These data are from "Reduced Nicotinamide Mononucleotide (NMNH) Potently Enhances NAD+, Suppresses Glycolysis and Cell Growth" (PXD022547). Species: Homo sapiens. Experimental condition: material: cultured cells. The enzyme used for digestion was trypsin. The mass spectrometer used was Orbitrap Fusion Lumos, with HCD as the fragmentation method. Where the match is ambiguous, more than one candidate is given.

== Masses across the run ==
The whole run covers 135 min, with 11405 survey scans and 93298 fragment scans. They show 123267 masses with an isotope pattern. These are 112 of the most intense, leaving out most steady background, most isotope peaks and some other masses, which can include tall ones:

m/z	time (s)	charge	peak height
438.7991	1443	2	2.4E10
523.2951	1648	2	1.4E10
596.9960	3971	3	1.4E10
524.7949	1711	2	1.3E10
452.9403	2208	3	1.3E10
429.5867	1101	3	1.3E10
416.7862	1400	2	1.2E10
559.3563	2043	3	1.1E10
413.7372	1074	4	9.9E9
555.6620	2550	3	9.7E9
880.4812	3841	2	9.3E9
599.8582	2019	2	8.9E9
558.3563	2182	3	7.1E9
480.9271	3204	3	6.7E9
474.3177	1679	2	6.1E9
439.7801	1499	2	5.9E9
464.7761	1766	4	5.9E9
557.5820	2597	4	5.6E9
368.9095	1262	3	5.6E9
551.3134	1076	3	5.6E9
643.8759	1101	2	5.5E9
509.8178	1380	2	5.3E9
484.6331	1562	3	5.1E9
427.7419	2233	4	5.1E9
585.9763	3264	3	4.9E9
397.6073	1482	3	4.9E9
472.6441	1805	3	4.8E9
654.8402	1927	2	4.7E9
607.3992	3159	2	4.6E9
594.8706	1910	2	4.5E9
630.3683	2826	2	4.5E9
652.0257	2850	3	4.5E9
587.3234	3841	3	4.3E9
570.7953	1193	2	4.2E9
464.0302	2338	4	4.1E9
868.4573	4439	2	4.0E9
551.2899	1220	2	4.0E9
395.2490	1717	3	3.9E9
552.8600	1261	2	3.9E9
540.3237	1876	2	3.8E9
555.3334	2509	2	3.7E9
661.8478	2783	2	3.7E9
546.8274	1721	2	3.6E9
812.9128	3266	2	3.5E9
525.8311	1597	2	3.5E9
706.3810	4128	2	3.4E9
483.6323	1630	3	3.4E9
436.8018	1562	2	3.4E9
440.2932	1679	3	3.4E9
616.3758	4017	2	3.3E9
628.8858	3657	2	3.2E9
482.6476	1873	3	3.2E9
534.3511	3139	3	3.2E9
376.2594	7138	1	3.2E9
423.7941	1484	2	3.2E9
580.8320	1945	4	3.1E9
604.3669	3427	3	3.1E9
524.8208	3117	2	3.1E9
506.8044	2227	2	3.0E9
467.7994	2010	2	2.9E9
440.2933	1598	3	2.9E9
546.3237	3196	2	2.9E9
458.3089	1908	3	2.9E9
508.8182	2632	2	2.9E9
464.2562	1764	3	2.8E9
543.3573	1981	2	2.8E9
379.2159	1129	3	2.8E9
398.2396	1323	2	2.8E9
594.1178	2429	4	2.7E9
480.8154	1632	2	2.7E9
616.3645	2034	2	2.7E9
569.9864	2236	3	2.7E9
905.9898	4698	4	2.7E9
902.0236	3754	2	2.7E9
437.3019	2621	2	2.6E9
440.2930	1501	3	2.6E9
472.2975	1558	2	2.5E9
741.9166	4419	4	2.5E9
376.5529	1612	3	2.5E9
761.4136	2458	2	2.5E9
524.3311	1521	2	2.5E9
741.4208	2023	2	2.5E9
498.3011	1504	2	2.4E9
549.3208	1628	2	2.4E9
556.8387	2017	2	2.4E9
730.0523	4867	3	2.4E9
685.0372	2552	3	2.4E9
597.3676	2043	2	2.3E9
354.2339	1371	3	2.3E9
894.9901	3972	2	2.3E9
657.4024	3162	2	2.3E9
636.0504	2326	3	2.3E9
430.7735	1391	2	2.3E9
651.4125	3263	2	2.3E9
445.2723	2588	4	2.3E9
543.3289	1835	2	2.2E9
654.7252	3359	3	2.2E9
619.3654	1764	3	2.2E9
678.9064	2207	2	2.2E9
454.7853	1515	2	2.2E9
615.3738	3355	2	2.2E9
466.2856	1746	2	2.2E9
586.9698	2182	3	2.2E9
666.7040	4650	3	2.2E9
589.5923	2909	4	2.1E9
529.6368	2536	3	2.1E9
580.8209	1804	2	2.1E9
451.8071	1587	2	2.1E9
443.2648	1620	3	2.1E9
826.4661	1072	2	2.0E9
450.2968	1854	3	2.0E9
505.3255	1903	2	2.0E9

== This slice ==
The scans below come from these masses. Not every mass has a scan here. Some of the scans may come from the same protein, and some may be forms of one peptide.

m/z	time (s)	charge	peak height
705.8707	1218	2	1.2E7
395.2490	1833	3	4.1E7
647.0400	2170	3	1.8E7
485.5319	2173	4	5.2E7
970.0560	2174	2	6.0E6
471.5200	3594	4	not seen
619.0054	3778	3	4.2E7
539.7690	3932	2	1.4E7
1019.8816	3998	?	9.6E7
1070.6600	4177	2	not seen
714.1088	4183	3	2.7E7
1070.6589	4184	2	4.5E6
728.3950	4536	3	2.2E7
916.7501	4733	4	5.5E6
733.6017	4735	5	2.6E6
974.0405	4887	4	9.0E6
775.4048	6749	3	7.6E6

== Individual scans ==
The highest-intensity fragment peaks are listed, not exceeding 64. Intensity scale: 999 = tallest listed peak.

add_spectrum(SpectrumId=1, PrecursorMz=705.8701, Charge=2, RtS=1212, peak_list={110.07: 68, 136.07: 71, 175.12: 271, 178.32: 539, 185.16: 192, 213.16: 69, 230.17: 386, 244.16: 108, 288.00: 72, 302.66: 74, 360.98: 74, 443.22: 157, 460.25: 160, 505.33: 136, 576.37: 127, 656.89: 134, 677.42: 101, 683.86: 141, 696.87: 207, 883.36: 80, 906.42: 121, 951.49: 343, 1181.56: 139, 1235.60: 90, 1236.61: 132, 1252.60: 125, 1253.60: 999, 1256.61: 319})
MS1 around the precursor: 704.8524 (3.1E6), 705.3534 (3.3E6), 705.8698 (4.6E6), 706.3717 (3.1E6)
Fragment assignments: 175.12 -> y1+; 230.17 -> cleaved tag; 443.22 -> y4-NH3+; 460.25 -> y4+; 505.33 -> b2+; 576.37 -> b3+; 677.42 -> b4+; 696.87 -> precursor-H2O++; 906.42 -> y8+; 951.49 -> b6+; 1236.61 -> b9+
Call: K(+229.16)FATC(+57.02)NPSTR (confidence 0.65)
Protein: Retinaldehyde dehydrogenase 3 (ALDH1A3, P47895), if the peptide is right

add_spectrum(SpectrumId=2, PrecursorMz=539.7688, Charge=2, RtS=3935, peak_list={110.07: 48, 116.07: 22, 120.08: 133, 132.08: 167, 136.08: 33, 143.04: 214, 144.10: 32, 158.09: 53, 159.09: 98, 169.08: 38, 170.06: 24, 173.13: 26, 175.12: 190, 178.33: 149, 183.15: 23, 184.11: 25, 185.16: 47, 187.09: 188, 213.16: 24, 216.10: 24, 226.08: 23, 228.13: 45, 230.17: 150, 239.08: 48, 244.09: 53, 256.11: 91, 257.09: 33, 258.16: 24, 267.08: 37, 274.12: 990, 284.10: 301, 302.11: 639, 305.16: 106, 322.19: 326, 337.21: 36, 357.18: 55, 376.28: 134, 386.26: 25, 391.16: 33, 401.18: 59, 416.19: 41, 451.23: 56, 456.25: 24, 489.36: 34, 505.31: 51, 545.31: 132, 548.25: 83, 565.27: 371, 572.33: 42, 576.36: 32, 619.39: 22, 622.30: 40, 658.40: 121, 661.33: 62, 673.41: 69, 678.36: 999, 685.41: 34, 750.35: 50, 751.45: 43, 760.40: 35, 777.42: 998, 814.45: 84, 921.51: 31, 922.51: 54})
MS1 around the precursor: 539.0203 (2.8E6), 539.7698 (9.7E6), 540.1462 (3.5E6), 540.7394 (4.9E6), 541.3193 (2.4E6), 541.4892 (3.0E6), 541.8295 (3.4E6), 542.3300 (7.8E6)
Fragment assignments: no assignments
Call: none found

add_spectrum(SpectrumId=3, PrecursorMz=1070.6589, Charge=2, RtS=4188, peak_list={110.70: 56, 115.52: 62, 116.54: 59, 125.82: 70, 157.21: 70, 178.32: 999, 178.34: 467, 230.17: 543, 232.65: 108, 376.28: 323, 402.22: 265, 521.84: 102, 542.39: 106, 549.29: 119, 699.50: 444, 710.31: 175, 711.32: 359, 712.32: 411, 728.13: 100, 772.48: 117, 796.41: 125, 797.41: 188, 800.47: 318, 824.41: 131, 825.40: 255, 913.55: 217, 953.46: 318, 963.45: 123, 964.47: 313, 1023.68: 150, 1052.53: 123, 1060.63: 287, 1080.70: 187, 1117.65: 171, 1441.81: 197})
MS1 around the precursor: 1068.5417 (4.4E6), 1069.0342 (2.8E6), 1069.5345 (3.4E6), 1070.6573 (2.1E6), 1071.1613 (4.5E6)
Fragment assignments: 230.17 -> cleaved tag; 376.28 -> y1+; 542.39 -> b3+; 699.50 -> y4+; 800.47 -> b5+; 913.55 -> b6+; 1023.68 -> y7+; 1060.63 -> b7+; 1080.70 -> y8+; 1117.65 -> b8+; 1441.81 -> b11+
Call: IAK(+229.16)EEIFGPVQPILK(+229.16) (confidence 0.99)
Protein: Retinaldehyde dehydrogenase 3 (ALDH1A3, P47895)

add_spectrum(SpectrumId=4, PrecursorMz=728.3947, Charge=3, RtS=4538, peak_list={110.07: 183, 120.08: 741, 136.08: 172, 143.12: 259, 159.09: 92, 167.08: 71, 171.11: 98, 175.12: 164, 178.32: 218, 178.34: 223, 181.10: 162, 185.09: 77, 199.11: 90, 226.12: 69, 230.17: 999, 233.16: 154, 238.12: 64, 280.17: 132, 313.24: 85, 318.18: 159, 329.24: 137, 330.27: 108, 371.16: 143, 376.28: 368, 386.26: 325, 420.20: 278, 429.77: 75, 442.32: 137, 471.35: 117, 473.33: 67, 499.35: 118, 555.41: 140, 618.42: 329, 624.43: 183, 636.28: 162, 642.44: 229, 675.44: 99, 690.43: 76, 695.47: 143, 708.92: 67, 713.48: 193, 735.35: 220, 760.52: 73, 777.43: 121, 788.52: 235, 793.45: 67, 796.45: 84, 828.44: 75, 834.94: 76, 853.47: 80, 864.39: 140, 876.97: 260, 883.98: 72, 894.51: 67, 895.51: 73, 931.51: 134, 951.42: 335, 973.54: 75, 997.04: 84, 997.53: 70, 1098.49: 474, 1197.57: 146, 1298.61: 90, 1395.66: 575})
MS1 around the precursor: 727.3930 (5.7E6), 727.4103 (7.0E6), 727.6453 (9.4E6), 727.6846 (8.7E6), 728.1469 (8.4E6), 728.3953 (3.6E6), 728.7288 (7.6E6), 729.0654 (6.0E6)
Fragment assignments: 120.08 -> imm(F); 143.12 -> a2+; 171.11 -> b2+; 175.12 -> y1+; 230.17 -> cleaved tag; 318.18 -> b3+; 420.20 -> y3+; 618.42 -> int(FIK(+229.16)); 636.28 -> y5+; 735.35 -> y6+; 788.52 -> b5+; 864.39 -> y7+; 876.97 -> y13++; 951.42 -> y8+; 1098.49 -> y9+; 1197.57 -> y10+; 1298.61 -> y11+; 1395.66 -> y12+
Call: GLFIK(+229.16)PTVFSEVTDNMR (confidence 0.99)
Protein: Retinaldehyde dehydrogenase 3 (ALDH1A3, P47895)

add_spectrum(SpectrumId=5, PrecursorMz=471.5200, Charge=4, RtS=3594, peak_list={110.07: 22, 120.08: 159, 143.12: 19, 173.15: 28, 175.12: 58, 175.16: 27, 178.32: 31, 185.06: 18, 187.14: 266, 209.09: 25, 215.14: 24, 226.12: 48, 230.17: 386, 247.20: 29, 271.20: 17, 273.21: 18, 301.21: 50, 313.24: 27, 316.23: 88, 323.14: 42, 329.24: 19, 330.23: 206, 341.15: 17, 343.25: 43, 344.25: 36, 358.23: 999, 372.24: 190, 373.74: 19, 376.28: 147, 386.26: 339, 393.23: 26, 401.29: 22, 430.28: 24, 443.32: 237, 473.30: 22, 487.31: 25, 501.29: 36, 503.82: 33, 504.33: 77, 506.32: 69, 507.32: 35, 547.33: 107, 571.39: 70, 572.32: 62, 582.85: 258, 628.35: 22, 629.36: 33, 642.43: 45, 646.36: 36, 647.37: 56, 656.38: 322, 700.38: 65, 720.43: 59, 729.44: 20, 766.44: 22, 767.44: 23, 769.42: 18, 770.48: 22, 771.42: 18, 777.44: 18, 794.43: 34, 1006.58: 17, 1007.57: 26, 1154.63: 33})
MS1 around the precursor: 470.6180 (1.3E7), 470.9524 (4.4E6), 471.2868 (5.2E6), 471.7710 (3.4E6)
Fragment assignments: no assignments
Call: unidentified

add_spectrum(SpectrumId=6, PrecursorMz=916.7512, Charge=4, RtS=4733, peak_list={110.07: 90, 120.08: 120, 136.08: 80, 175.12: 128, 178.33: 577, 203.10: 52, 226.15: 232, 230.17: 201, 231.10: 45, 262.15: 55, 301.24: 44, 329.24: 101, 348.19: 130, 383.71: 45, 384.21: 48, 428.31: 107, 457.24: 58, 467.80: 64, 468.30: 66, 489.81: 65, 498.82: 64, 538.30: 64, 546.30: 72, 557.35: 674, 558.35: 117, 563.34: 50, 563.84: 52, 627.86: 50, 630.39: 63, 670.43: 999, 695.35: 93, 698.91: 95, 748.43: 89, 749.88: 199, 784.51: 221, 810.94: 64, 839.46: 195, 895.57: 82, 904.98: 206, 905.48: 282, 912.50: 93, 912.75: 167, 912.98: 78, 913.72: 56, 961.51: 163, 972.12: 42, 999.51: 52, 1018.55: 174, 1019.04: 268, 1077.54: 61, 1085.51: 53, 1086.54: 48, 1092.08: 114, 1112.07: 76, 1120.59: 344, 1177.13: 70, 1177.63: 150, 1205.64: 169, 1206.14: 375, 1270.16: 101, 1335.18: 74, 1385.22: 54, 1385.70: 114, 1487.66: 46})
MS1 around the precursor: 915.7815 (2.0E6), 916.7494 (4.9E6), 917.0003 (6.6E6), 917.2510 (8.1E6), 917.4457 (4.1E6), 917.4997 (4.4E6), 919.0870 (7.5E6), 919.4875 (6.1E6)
Fragment assignments: 120.08 -> imm(F); 136.08 -> imm(Y); 175.12 -> y1+; 230.17 -> cleaved tag; 262.15 -> y2+; 489.81 -> b7-H2O++; 498.82 -> b7++; 538.30 -> y4+; 563.34 -> b8++; 563.84 -> b8++ 13C; 627.86 -> b9++; 748.43 -> y6+; 810.94 -> y12++; 839.46 -> y13++; 895.57 -> b6+; 904.98 -> y14++; 905.48 -> y14++ 13C; 912.50 -> precursor-NH3++++; 912.75 -> precursor-NH3++++ 13C; 961.51 -> y15++; 1018.55 -> y16++; 1019.04 -> y16++ 13C; 1092.08 -> y17++; 1112.07 -> y18-NH3++; 1120.59 -> y18++; 1177.13 -> y19++; 1177.63 -> y19++ 13C; 1205.64 -> y20++; 1206.14 -> y20++ 13C; 1270.16 -> y21++; 1385.22 -> y23++
Call: VVELPK(+229.16)TEEGLGFNIMGGK(+229.16)EQNSPIYISR (confidence 0.99)
Protein: Protein lin-7 homolog C (LIN7C, Q9NUP9)

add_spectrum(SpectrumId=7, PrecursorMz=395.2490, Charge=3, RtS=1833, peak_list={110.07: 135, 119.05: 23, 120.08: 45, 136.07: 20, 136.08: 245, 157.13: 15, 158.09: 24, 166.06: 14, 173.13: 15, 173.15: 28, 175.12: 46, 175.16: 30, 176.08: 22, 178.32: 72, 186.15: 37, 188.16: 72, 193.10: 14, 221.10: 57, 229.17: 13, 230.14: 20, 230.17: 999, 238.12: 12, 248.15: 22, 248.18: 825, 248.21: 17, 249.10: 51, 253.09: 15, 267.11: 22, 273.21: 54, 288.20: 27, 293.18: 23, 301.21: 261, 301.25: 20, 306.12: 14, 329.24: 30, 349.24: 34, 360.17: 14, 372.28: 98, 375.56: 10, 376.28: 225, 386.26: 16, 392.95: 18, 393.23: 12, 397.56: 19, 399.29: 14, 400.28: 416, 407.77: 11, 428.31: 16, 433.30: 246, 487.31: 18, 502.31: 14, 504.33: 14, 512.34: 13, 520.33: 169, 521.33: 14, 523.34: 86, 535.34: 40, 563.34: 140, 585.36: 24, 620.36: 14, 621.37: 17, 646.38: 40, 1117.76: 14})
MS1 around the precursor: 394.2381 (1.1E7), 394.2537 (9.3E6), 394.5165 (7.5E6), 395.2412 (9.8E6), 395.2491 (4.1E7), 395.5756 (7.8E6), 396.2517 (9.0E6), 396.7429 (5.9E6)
Fragment assignments: no assignments
Call: no reliable match

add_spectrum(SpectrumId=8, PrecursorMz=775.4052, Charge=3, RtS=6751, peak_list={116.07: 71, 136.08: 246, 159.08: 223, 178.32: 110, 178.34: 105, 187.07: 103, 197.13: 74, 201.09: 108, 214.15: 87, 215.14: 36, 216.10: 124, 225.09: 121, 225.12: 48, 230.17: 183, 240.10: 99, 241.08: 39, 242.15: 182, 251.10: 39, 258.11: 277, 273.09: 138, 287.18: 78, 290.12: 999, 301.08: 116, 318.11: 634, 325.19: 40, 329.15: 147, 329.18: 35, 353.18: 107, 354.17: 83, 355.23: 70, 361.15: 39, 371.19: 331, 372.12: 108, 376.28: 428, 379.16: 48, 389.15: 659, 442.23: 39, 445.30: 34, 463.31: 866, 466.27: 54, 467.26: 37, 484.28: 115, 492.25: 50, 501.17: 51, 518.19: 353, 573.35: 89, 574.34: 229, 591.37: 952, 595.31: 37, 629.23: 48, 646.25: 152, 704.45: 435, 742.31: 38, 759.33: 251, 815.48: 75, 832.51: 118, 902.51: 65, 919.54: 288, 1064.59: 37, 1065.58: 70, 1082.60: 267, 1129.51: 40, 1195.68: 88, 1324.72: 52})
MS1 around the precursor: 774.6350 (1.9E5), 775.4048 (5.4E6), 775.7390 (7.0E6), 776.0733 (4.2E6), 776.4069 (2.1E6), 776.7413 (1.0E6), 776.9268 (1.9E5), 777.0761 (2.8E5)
Fragment assignments: no assignments
Call: no reliable match

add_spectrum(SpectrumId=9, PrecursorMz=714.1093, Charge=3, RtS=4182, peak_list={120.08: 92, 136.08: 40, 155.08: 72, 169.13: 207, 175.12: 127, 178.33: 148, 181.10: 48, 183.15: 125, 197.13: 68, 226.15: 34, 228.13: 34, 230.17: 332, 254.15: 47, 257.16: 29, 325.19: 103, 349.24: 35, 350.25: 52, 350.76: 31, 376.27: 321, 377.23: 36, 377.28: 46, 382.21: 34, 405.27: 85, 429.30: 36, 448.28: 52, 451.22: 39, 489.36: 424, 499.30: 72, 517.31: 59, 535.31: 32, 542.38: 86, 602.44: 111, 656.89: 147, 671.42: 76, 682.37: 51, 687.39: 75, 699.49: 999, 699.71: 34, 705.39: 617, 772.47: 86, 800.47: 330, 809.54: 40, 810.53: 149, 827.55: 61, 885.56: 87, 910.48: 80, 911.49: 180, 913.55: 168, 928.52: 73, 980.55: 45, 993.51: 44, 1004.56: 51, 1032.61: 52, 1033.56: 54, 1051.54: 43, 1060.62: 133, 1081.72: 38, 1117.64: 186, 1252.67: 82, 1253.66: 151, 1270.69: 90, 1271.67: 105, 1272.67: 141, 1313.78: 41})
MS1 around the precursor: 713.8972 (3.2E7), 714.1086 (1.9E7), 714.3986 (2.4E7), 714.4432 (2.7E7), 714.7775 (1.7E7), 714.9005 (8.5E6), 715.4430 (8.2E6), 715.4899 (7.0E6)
Same neutral mass as scan 3, at another charge and at about the same time. Recurring here: that scan's b3+, b5+, b6+, b7+, b8+, y1+ and y4+.
Fragment assignments: 120.08 -> imm(F); 155.08 -> int(GP); 169.13 -> int(PV-CO); 197.13 -> int(PV); 228.13 -> int(VQ); 230.17 -> cleaved tag; 254.15 -> int(GPV); 325.19 -> int(PVQ); 350.25 -> y4++; 376.27 -> y1+; 382.21 -> int(GPVQ); 429.30 -> int(AK(+229.16)); 448.28 -> b6-H2O++; 489.36 -> y2+; 542.38 -> b3+; 602.44 -> y3+; 671.42 -> b4+; 687.39 -> int(AK(+229.16)EE); 699.49 -> y4+; 772.47 -> a5+; 800.47 -> b5+; 810.53 -> y5-NH3+; 827.55 -> y5+; 885.56 -> a6+; 913.55 -> b6+; 1060.62 -> b7+; 1117.64 -> b8+; 1313.78 -> b10+
Call: IAK(+229.16)EEIFGPVQPILK(+229.16) (confidence 0.99)
Protein: Retinaldehyde dehydrogenase 3 (ALDH1A3, P47895)

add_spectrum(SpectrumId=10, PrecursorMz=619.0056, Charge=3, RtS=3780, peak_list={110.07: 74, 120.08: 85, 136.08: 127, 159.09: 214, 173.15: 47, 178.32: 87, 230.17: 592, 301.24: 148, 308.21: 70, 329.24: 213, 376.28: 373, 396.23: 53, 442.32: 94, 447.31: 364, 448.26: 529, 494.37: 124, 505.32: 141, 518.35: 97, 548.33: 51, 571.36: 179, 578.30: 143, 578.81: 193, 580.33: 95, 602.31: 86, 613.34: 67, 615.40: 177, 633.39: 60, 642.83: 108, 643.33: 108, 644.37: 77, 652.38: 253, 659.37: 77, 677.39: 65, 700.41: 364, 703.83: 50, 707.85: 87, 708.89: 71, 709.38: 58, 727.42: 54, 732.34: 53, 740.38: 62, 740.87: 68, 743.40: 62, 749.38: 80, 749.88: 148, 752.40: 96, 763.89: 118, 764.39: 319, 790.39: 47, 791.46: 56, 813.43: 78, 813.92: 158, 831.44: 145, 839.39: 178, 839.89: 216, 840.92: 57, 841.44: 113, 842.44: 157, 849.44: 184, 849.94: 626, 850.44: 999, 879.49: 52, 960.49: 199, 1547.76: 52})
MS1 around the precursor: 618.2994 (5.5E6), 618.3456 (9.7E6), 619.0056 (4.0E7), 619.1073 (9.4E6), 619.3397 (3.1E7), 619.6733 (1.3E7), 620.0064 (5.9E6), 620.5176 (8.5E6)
Fragment assignments: 120.08 -> imm(F); 230.17 -> cleaved tag; 301.24 -> a1+; 329.24 -> b1+; 376.28 -> y1+; 396.23 -> y4-NH3++; 442.32 -> b2+; 448.26 -> y5++; 505.32 -> y2+; 571.36 -> b3+; 578.30 -> y7++; 578.81 -> y7++ 13C; 602.31 -> b8++; 642.83 -> y8++; 643.33 -> y8++ 13C; 652.38 -> y3+; 700.41 -> b4+; 763.89 -> y10++; 791.46 -> y4-NH3+; 813.43 -> b5-H2O+; 831.44 -> b5+; 960.49 -> b6+
Call: (+229.16)-VLEEMESRFEK(+229.16) (confidence 0.99)
Protein: Protein lin-7 homolog C (LIN7C, Q9NUP9)

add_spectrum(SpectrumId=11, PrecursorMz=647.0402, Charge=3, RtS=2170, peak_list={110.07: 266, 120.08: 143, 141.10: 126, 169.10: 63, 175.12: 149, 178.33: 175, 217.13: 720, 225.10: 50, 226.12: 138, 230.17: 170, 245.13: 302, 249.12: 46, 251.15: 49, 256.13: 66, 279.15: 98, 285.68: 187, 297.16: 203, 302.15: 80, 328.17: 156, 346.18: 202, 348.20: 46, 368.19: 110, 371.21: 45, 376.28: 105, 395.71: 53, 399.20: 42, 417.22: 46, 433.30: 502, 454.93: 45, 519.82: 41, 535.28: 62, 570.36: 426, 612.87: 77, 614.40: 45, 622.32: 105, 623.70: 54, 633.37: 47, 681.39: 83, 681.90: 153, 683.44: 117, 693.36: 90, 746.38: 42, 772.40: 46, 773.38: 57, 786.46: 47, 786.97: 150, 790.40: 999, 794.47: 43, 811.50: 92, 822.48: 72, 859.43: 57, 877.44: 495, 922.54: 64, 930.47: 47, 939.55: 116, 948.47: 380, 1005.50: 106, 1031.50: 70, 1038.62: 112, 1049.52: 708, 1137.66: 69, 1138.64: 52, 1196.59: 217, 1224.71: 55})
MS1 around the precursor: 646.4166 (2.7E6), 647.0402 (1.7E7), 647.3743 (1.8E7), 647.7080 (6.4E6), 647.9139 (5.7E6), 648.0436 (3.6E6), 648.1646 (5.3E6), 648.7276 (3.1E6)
Fragment assignments: 110.07 -> imm(H); 141.10 -> a2+; 169.10 -> b2+; 230.17 -> cleaved tag; 279.15 -> b3-H2O+; 285.68 -> y3++; 297.16 -> b3+; 348.20 -> int(PLH); 368.19 -> b4+; 376.28 -> y1+; 433.30 -> y2+; 519.82 -> y7++; 570.36 -> y3+; 612.87 -> y9++; 633.37 -> int(PLHSVV); 681.39 -> y10++; 683.44 -> y4+; 786.46 -> y12++; 794.47 -> y5-NH3+; 811.50 -> y5+; 922.54 -> y6-NH3+; 939.55 -> y6+; 1038.62 -> y7+
Call: APQAPLHSVVQQLHGK(+229.16) (confidence 0.99)
Protein: Ribosomal protein S6 kinase alpha-1 (RPS6KA1, Q15418)

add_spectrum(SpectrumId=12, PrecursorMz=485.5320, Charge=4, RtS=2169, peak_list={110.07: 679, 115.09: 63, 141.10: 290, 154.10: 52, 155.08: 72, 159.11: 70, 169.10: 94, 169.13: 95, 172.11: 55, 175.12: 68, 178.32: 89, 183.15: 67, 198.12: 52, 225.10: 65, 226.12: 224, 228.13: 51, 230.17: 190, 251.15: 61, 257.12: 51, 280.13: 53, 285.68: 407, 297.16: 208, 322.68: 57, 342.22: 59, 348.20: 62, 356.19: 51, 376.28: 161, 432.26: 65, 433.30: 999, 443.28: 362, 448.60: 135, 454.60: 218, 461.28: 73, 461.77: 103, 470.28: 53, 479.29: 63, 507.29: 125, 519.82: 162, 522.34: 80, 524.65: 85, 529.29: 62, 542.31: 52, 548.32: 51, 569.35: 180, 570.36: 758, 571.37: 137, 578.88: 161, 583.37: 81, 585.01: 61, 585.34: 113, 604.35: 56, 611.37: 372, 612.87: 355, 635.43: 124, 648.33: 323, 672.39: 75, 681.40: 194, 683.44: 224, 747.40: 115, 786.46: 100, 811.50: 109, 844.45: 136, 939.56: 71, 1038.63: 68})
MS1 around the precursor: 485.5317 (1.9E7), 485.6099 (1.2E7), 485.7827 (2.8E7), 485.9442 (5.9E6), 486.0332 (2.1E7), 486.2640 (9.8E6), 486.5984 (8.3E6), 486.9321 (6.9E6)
The same neutral mass as scan 11, in a different charge state and at about the same time. Shared peaks include scan 11's y4+, y5+, y6+, y7+, y7++, y9++, y10++ and y12++.
Fragment assignments: 110.07 -> imm(H); 141.10 -> a2+; 169.10 -> b2+; 198.12 -> int(PQ-CO); 225.10 -> int(HS); 226.12 -> int(PQ); 228.13 -> int(VQ); 230.17 -> cleaved tag; 251.15 -> int(LH); 257.12 -> int(QQ); 280.13 -> b3-NH3+; 285.68 -> y3++; 297.16 -> b3+; 342.22 -> y4++; 348.20 -> int(PLH); 356.19 -> int(VQQ); 376.28 -> y1+; 433.30 -> y2+; 454.60 -> y10+++; 461.77 -> y6-NH3++; 470.28 -> y6++; 507.29 -> int(PQAPL); 519.82 -> y7++; 524.65 -> y12+++; 548.32 -> y13+++; 569.35 -> y8++; 570.36 -> y3+; 604.35 -> y9-NH3++; 612.87 -> y9++; 672.39 -> y10-H2O++; 681.40 -> y10++; 683.44 -> y4+; 786.46 -> y12++; 811.50 -> y5+; 939.56 -> y6+; 1038.63 -> y7+
Call: APQAPLHSVVQQLHGK(+229.16) (confidence 0.99)
Protein: Ribosomal protein S6 kinase alpha-1 (RPS6KA1, Q15418)

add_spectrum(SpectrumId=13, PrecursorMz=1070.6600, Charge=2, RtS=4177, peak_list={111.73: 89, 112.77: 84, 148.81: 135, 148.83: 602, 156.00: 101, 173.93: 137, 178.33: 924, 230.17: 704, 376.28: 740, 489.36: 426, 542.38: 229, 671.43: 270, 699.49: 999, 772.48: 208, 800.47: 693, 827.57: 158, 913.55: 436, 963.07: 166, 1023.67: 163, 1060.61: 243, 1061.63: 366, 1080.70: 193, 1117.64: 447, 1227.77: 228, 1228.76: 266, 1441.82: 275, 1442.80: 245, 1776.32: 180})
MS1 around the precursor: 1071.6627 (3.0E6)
The same neutral mass as scan 9, at another charge and at about the same time. The peaks in common include scan 9's b4+, b5+, b6+, b7+, b8+, y1+, y2+ and y4+.
Fragment assignments: 230.17 -> cleaved tag; 376.28 -> y1+; 489.36 -> y2+; 542.38 -> b3+; 671.43 -> b4+; 699.49 -> y4+; 772.48 -> a5+; 800.47 -> b5+; 913.55 -> b6+; 1023.67 -> y7+; 1060.61 -> b7+; 1080.70 -> y8+; 1117.64 -> b8+; 1227.77 -> y9+; 1441.82 -> b11+
Call: IAK(+229.16)EEIFGPVQPILK(+229.16) (confidence 0.99)
Protein: Retinaldehyde dehydrogenase 3 (ALDH1A3, P47895)

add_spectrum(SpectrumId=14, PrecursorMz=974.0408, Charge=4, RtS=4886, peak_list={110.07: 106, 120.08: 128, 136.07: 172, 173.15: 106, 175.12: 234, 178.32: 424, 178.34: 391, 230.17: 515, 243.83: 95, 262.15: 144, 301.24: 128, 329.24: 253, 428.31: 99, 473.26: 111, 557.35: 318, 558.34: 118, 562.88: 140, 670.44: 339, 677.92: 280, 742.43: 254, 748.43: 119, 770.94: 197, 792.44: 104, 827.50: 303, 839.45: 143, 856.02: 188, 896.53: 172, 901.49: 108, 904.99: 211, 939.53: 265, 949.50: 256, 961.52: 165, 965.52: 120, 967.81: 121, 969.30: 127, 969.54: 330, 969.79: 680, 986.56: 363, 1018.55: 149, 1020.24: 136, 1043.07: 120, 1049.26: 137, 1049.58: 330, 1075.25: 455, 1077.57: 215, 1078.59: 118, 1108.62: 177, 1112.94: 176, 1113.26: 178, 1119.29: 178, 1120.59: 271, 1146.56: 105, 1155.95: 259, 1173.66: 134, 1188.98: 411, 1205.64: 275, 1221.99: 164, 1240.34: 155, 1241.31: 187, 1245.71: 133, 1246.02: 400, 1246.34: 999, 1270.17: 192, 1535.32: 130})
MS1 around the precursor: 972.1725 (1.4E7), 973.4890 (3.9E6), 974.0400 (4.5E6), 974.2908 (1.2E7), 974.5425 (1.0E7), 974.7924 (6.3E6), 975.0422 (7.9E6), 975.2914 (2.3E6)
Relative to scan 6, this peptide measures about 229.16 Da heavier. Recurring here: scan 6's y6+, y13++, y14++, y15++, y16++, y18++, y20++ and y21++. Moved by the same mass, divided by the ion's charge: scan 6's b8++ to 677.92, b9++ to 742.43.
Fragment assignments: 120.08 -> imm(F); 136.07 -> imm(Y); 175.12 -> y1+; 230.17 -> cleaved tag; 262.15 -> y2+; 301.24 -> a1+; 329.24 -> b1+; 428.31 -> b2+; 557.35 -> b3+; 562.88 -> b6++; 670.44 -> b4+; 677.92 -> b8++; 742.43 -> b9++; 748.43 -> y6+; 770.94 -> b10++; 827.50 -> b11++; 839.45 -> y13++; 856.02 -> b12++; 896.53 -> b19+++; 904.99 -> y14++; 939.53 -> b20+++; 949.50 -> y8+; 961.52 -> y15++; 969.54 -> precursor-H2O++++; 969.79 -> precursor-NH3++++; 986.56 -> b14++; 1018.55 -> y16++; 1020.24 -> b22+++; 1049.26 -> b23+++; 1075.25 -> y25+++; 1077.57 -> y9+; 1108.62 -> b16++; 1112.94 -> y26+++; 1119.29 -> b25+++; 1120.59 -> y18++; 1155.95 -> y27+++; 1173.66 -> b26+++; 1188.98 -> y28+++; 1205.64 -> y20++; 1240.34 -> b28+++; 1270.17 -> y21++
Call: (+229.16)-VVELPK(+229.16)TEEGLGFNIMGGK(+229.16)EQNSPIYISR (confidence 0.99)
Protein: Protein lin-7 homolog C (LIN7C, Q9NUP9)

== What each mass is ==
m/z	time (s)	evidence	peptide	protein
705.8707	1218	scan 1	K(+229.16)FATC(+57.02)NPSTR (uncertain)	ALDH1A3, if the peptide is right
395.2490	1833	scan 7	unknown	-
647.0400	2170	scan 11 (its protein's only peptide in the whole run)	APQAPLHSVVQQLHGK(+229.16)	RPS6KA1 (rests on one peptide)
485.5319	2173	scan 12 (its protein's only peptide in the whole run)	APQAPLHSVVQQLHGK(+229.16)	RPS6KA1 (rests on one peptide)
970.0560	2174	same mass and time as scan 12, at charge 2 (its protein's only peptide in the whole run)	APQAPLHSVVQQLHGK(+229.16)	RPS6KA1 (rests on one peptide)
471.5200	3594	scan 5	unknown	-
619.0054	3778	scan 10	(+229.16)-VLEEMESRFEK(+229.16)	LIN7C
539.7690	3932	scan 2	unknown	-
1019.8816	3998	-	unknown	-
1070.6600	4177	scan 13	IAK(+229.16)EEIFGPVQPILK(+229.16)	ALDH1A3
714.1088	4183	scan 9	IAK(+229.16)EEIFGPVQPILK(+229.16)	ALDH1A3
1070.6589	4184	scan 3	IAK(+229.16)EEIFGPVQPILK(+229.16)	ALDH1A3
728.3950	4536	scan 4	GLFIK(+229.16)PTVFSEVTDNMR	ALDH1A3
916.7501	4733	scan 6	VVELPK(+229.16)TEEGLGFNIMGGK(+229.16)EQNSPIYISR	LIN7C
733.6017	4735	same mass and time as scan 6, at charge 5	VVELPK(+229.16)TEEGLGFNIMGGK(+229.16)EQNSPIYISR	LIN7C
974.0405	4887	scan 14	(+229.16)-VVELPK(+229.16)TEEGLGFNIMGGK(+229.16)EQNSPIYISR	LIN7C
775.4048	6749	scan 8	unknown	-

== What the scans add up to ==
- Scans 3, 4, 9 and 13: 2 peptides of Retinaldehyde dehydrogenase 3 (ALDH1A3, P47895). These scans cover residues 390-421 of its 512 residues. Scan 1 may belong here too.
- Scans 6, 10 and 14: 2 peptides of Protein lin-7 homolog C (LIN7C, Q9NUP9). These scans cover residues 93-121 and 177-187 of its 197 residues.